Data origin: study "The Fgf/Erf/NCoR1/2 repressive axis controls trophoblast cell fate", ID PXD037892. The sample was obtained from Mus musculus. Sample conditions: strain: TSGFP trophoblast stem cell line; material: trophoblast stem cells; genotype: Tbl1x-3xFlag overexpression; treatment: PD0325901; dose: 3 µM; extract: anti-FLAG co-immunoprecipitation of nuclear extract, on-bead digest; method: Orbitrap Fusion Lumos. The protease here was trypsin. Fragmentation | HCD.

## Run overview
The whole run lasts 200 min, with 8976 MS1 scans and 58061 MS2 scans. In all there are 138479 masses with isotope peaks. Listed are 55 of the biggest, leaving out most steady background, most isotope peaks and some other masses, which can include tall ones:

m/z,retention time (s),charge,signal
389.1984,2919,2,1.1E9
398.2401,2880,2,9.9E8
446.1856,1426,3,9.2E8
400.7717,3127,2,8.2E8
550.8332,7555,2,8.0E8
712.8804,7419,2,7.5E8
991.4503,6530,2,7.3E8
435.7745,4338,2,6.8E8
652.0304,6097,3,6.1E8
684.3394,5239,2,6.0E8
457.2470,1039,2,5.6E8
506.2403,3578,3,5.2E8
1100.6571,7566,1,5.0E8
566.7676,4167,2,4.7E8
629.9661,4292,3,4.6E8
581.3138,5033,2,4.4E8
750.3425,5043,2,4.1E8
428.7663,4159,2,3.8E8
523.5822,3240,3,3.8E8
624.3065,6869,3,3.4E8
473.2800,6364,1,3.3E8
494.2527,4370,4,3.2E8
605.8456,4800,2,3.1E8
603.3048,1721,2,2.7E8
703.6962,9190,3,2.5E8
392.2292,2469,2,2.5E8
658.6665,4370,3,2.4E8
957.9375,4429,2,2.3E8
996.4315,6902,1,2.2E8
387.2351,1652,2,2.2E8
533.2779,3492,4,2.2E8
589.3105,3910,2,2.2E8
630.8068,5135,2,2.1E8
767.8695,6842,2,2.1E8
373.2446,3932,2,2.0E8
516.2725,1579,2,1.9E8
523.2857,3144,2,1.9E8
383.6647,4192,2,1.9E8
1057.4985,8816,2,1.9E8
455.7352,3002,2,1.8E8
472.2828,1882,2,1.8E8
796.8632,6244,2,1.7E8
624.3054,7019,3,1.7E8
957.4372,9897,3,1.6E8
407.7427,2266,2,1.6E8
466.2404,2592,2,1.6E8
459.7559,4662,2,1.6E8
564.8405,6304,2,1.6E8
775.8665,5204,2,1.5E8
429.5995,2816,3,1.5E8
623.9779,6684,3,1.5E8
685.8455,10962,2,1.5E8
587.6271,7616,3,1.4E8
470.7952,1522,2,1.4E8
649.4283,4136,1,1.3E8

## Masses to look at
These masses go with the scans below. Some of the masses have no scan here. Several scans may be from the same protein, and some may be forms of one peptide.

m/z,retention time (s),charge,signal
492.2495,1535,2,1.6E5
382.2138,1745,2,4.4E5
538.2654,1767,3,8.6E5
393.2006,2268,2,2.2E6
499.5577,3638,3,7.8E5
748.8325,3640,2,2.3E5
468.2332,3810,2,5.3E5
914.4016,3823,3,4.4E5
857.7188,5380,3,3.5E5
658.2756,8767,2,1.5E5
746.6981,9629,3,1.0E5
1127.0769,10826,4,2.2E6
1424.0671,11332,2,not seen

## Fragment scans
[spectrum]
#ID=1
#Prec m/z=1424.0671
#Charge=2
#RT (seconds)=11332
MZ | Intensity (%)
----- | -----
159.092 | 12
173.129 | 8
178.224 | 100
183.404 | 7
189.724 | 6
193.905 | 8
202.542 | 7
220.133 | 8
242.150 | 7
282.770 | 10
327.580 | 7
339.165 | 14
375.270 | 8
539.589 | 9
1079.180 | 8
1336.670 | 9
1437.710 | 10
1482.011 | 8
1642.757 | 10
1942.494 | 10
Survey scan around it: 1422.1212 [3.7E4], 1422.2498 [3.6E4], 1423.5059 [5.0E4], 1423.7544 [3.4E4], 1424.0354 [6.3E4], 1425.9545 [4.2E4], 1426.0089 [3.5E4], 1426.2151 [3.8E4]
Peptide matches: not identified

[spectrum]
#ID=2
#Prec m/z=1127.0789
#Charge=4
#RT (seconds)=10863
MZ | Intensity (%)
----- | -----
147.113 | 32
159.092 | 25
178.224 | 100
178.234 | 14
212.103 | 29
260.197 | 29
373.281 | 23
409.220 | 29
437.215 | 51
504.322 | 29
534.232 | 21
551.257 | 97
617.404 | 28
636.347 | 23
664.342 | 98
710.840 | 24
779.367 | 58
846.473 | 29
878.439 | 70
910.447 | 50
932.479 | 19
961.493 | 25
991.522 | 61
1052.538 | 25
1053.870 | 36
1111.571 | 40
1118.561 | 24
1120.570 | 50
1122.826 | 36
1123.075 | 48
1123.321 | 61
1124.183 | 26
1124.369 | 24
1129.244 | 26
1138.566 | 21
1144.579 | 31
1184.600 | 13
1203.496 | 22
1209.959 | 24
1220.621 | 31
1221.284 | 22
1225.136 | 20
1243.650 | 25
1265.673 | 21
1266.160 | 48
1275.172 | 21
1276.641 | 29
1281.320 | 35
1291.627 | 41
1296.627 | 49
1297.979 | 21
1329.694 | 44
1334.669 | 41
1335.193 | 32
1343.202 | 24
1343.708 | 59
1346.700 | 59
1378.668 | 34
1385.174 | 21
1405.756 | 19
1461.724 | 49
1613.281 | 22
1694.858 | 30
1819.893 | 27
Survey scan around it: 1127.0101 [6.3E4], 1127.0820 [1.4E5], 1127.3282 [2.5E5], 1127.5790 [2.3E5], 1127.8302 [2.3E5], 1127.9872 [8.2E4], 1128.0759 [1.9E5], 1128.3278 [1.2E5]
Peptide matches: not identified

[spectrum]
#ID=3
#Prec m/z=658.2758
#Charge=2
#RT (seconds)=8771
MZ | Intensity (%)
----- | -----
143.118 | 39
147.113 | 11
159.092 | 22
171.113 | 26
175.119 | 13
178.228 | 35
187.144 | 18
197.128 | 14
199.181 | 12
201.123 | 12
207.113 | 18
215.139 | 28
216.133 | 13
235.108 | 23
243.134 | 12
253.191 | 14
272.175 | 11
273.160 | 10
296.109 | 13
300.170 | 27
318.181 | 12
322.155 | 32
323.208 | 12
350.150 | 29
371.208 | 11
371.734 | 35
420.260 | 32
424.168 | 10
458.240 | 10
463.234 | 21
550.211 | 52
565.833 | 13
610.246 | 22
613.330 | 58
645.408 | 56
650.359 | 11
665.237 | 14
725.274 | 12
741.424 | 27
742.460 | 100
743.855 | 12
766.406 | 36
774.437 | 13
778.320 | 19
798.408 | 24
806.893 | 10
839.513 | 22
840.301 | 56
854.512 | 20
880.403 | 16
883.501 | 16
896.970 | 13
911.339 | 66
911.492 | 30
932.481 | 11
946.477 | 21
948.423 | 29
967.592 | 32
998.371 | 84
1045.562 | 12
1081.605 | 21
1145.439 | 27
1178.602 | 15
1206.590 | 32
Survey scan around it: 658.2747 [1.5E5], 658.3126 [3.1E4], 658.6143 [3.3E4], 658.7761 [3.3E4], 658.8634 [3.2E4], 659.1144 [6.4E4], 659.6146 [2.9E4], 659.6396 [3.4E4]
Peptide matches: not identified

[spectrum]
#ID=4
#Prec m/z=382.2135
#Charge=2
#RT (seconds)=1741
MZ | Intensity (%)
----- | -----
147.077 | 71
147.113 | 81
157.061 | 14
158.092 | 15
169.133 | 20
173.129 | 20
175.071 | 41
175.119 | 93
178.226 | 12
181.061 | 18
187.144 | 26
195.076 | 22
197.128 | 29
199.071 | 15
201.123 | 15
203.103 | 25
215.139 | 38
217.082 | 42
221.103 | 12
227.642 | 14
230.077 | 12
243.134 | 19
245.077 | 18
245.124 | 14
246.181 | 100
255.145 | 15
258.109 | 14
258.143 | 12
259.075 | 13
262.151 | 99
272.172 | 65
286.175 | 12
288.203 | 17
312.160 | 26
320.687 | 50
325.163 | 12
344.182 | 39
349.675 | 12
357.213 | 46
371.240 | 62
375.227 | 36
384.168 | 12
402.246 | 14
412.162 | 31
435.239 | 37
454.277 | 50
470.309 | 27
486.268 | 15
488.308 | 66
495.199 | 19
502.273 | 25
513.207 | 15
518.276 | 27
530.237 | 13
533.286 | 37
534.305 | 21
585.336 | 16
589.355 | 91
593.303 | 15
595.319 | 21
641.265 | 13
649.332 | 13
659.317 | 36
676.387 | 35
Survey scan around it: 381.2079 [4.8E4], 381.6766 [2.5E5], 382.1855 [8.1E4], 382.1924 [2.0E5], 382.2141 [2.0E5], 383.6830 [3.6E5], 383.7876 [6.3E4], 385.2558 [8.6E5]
Peptide matches:
#1 SSTLEVK (confidence 0.99)
From: Transcription initiation factor TFIID subunit 12 (Taf12, Q8VE65)
Assigned peaks:
- y2, 246.181
- y5, 589.355
- y1, 147.113
- a2, 147.077
- y4, 488.308
- y3-H2O, 357.213
- b2, 175.071
- internal TLE, 344.182
- y3, 375.227
- y6, 676.387
- b3-H2O, 258.109
- b2-H2O, 157.061
- y5-H2O²⁺, 286.175

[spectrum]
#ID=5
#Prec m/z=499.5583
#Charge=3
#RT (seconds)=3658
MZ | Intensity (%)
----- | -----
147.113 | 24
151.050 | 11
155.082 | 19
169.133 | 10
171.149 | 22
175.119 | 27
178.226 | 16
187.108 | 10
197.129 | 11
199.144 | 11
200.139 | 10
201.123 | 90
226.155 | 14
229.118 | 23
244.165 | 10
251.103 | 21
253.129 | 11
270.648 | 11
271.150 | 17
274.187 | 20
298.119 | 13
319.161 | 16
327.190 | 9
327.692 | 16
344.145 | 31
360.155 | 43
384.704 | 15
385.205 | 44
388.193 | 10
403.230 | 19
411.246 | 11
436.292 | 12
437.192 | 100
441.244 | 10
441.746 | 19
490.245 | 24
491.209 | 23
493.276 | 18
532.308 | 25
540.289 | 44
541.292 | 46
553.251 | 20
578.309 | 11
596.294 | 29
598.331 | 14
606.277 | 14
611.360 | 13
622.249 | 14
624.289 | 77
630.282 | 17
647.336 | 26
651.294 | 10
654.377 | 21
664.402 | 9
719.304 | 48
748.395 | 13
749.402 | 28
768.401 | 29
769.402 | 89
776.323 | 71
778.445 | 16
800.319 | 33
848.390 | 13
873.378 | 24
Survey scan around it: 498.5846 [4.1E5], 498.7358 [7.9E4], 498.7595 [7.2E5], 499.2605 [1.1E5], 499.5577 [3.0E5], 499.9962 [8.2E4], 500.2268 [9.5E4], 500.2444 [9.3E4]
Peptide matches:
#1 GHFGPGAPGPMGDGDK (confidence 0.99)
From: Homeobox protein Rhox5 (Rhox5, P52651)
Assigned peaks:
- y9²⁺, 437.192
- b7, 624.289
- y8, 776.323
- y7, 719.304
- y7²⁺, 360.155
- a7, 596.294
- y9, 873.378
- y1, 147.113
- y5, 491.209
- b6, 553.251
- y3, 319.161
- b7-H2O, 606.277
- y6, 622.249

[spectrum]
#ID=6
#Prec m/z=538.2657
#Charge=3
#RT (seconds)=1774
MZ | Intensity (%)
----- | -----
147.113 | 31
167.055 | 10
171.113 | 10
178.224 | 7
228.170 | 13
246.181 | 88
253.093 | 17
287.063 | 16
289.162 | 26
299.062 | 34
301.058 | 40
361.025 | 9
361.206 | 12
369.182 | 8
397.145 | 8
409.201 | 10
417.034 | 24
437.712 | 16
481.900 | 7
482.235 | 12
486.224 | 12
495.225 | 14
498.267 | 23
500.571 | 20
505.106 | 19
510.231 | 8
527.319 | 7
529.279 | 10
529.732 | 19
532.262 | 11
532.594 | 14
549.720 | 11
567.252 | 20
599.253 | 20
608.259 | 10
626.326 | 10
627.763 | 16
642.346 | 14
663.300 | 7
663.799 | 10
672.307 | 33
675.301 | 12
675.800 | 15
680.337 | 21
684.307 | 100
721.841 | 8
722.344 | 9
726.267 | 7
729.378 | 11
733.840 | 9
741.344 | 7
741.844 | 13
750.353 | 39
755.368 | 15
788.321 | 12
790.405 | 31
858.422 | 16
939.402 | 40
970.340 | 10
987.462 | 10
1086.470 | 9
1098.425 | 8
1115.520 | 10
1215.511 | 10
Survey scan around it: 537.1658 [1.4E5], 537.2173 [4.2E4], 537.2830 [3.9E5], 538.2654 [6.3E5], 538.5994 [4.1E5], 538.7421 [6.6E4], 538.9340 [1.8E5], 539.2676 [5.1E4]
Peptide matches:
#1 LGVKEDSEEQHDVK (confidence 0.99)
From: Homeobox protein Rhox5 (Rhox5, P52651)
Assigned peaks:
- b12²⁺, 684.307
- y2, 246.181
- y13²⁺, 750.353
- y11²⁺, 672.307
- y1, 147.113
- y4, 498.267
- y10-H2O²⁺, 599.253
- y13³⁺, 500.571
- internal HD, 253.093
- b8, 858.422
- y6, 755.368
- b12-NH3²⁺, 675.800
- b6, 642.346
- prec-NH3³⁺, 532.594
- y2-H2O, 228.170
- y13-NH3²⁺, 741.844
- y8²⁺, 486.224
- y3, 361.206
- b12-H2O²⁺, 675.301
- b7, 729.378
- prec-H2O³⁺, 532.262
- b2, 171.113
- y10, 1215.511
- y11-NH3²⁺, 663.799
- b10, 1115.520
- y10²⁺, 608.259
- b9, 987.462
- y5, 626.326
- b13²⁺, 733.840
- y9, 1086.470
- y12²⁺ M+1, 722.344
- y12²⁺, 721.841
- y6-H2O²⁺, 369.182
- y13-H2O²⁺, 741.344
- y11-H2O²⁺, 663.300
- b5, 527.319

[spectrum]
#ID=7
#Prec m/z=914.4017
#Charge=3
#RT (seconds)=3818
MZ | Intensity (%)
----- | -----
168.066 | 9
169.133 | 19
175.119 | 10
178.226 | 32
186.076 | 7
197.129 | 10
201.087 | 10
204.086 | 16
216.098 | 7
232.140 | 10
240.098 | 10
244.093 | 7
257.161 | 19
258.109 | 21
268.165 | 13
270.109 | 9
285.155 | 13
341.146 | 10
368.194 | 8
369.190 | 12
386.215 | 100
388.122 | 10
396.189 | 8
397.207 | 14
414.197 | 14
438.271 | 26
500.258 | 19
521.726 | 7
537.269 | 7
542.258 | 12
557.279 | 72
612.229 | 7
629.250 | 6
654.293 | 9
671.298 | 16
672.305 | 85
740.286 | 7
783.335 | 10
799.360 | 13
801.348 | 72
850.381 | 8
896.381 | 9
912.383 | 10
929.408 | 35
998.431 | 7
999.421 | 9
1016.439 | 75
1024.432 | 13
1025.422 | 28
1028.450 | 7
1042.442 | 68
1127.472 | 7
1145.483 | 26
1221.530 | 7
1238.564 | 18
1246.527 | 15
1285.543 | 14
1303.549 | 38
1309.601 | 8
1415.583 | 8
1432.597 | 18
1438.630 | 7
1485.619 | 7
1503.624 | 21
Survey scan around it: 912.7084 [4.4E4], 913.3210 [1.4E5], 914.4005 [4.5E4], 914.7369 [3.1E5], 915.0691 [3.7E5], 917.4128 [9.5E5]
Peptide matches:
#1 AGGVEQEQNEPVAEGTESQEN[+0.9840]GNPGGR (confidence 0.99)
From: Homeobox protein Rhox5 (Rhox5, P52651)
Assigned peaks:
- y4, 386.215
- y7, 672.305
- y10, 1016.439
- y8, 801.348
- y6, 557.279
- b10, 1042.442
- y13, 1303.549
- y9, 929.408
- b10-NH3, 1025.422
- y11, 1145.483
- y15, 1503.624
- internal EQ, 258.109
- a4, 257.161
- y5, 500.258
- internal PV-CO, 169.133
- y14, 1432.597
- b12, 1238.564
- b7, 671.298
- y12, 1246.527
- b5, 414.197
- internal EPVA, 397.207
- y13-H2O, 1285.543
- b8, 799.360
- internal PVA, 268.165
- b4, 285.155
- b10-H2O, 1024.432
- b6, 542.258
- y4-NH3, 369.190
- y8-H2O, 783.335
- internal NEP, 341.146
- internal EQ-H2O, 240.098
- y1, 175.119
- internal PV, 197.129
- internal AE, 201.087
- y9-NH3, 912.383
- y2, 232.140
- b9-NH3, 896.381
- y10-NH3, 999.421
- y17²⁺, 850.381
- b13, 1309.601
- b5-H2O, 396.189
- internal SQ, 216.098
- y11-H2O, 1127.472
- internal NE, 244.093
- b12-NH3, 1221.530
- y15-H2O, 1485.619
- y10-H2O, 998.431

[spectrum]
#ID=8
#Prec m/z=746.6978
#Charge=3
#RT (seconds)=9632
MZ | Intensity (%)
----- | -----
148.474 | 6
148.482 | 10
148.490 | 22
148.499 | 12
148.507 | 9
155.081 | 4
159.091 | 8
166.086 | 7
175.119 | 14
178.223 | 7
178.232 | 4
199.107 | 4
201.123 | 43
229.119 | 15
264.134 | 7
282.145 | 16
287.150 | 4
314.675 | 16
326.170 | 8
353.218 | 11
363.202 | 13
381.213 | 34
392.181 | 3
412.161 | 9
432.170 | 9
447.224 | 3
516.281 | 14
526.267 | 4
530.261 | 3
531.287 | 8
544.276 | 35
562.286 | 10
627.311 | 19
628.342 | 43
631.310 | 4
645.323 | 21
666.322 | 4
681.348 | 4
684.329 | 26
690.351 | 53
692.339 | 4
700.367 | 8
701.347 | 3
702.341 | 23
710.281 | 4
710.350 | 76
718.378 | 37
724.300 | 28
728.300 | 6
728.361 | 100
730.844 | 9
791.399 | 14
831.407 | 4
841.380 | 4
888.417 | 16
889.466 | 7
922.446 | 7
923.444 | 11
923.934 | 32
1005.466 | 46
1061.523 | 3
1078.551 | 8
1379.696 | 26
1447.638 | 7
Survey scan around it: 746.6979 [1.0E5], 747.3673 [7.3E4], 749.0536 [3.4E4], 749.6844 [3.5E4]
Peptide matches:
#1 QWNMWIPGFGSEEIRPYK (confidence 0.50)
From: Transcription initiation factor TFIID subunit 12 (Taf12, Q8VE65), if the peptide is right
Assigned peaks:
- y12²⁺, 690.351
- y12, 1379.696
- b3-NH3, 412.161
- y9, 1078.551
- immonium W, 159.091
- b5-H2O, 728.300
- b6-H2O, 841.380
- y12-H2O²⁺, 681.348
- a2, 287.150
- y14-NH3²⁺, 831.407
- y9-NH3, 1061.523

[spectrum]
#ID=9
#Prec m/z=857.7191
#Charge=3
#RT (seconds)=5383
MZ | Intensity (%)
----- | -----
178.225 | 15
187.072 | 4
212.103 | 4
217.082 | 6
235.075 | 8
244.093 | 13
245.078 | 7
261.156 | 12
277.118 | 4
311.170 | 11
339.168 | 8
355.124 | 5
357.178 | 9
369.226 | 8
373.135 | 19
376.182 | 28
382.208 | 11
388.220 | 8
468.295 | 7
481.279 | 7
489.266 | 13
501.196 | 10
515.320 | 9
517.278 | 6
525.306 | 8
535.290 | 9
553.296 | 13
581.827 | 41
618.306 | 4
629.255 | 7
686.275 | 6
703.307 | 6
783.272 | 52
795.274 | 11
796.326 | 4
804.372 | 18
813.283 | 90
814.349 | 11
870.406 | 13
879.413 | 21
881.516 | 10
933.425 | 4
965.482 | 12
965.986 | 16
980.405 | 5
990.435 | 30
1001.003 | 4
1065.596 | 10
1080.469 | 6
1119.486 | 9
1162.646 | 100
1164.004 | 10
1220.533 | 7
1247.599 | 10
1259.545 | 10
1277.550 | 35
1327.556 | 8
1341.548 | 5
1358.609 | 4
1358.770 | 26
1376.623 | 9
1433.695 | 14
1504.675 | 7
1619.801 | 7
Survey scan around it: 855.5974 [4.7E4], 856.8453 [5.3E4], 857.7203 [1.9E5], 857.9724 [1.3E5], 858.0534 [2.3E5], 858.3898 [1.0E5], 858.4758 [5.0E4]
Peptide matches:
#1 DEQGAQGQPGVGAVGTEGEGEELN[+0.9840]GGK (confidence 0.99)
From: Homeobox protein Rhox5 (Rhox5, P52651)
Assigned peaks:
- y13, 1277.550
- y10, 990.435
- y4, 376.182
- y19²⁺, 879.413
- b3, 373.135
- y8, 804.372
- internal GEG, 244.093
- y19-H2O²⁺, 870.406
- y5, 489.266
- y3, 261.156
- internal QPGV, 382.208
- internal PGVG, 311.170
- y13-H2O, 1259.545
- b5, 501.196
- y11, 1119.486
- y14, 1376.623
- b2, 245.078
- internal PGVGAV, 481.279
- b6, 629.255
- y16, 1504.675
- y12, 1220.533
- b7, 686.275
- a2, 217.082
- b3-H2O, 355.124
- y14-H2O, 1358.609
- y9, 933.425
- y6, 618.306
- b8-H2O, 796.326

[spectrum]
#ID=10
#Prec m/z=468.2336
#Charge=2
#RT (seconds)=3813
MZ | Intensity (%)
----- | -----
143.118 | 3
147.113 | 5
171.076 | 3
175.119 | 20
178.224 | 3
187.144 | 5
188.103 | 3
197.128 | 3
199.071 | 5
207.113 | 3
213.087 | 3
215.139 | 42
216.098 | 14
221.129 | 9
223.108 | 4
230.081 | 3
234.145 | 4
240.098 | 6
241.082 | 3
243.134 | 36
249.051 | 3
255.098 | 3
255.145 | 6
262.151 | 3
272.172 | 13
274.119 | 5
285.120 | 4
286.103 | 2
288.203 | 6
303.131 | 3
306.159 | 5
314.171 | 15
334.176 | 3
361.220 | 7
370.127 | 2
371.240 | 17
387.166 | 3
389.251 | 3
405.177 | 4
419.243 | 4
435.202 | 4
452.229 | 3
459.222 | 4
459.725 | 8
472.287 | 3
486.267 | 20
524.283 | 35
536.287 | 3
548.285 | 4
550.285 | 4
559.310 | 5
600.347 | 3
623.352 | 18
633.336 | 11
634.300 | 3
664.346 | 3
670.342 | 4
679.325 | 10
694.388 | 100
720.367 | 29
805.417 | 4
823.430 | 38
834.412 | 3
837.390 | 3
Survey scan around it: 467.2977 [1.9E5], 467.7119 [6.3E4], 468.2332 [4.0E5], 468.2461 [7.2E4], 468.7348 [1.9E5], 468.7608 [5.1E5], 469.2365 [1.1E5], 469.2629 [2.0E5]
Peptide matches:
#1 TNSFDVPR (confidence 0.99)
From: Homeobox protein Rhox5 (Rhox5, P52651)
Assigned peaks:
- y6, 720.367
- y4, 486.267
- y1, 175.119
- y3, 371.240
- b2, 216.098
- y2, 272.172
- y5, 633.336
- y2-NH3, 255.145
- b2-NH3, 199.071
- prec-H2O²⁺, 459.222
- b3-H2O, 285.120
- a2, 188.103
- y7, 834.412
- b3, 303.131
- b3-NH3, 286.103
Probable co-eluting peptide: IEAVYVSR, 2+, precursor 468.76. Ions: b2 243.134, y2 262.151, b3 314.171, y3 361.220, y4 524.283, y5 623.352, y6 694.388, y7 823.430

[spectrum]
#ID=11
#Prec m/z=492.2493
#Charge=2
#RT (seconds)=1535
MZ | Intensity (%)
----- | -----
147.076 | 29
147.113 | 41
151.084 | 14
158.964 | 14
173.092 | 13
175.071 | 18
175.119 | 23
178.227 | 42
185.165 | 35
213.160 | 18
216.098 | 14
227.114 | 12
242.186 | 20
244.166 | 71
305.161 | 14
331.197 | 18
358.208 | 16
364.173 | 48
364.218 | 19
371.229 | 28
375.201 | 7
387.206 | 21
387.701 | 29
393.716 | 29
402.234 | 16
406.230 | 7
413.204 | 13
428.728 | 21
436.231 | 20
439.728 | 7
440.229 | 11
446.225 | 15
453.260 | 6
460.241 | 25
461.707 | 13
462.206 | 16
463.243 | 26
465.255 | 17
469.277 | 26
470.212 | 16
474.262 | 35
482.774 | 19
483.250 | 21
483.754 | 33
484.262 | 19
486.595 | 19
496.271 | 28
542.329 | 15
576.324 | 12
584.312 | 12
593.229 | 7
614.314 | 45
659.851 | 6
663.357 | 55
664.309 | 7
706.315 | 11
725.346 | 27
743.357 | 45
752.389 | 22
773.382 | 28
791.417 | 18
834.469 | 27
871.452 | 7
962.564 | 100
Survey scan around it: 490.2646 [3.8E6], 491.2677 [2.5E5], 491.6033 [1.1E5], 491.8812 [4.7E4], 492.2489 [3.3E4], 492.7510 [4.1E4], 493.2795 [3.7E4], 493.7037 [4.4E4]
Peptide matches: unidentified

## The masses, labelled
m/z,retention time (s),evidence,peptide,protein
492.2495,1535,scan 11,unknown,-
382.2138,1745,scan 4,SSTLEVK,Taf12
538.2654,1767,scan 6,LGVKEDSEEQHDVK,Rhox5
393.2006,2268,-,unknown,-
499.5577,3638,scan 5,GHFGPGAPGPMGDGDK,Rhox5
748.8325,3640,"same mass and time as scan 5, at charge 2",GHFGPGAPGPMGDGDK,Rhox5
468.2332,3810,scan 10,TNSFDVPR,Rhox5
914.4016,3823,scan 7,AGGVEQEQNEPVAEGTESQEN[+0.9840]GNPGGR,Rhox5
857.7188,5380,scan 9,DEQGAQGQPGVGAVGTEGEGEELN[+0.9840]GGK,Rhox5
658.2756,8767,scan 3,unknown,-
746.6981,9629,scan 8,QWNMWIPGFGSEEIRPYK (only a guess),"Taf12, if the peptide is right"
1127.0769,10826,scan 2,unknown,-
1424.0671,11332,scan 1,unknown,-

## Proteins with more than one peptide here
- Scans 5, 6, 7, 9 and 10: 5 peptides of Homeobox protein Rhox5 (Rhox5, P52651). These scans cover residues 16-29, 41-83, 89-115 and 139-146 of its 210 residues.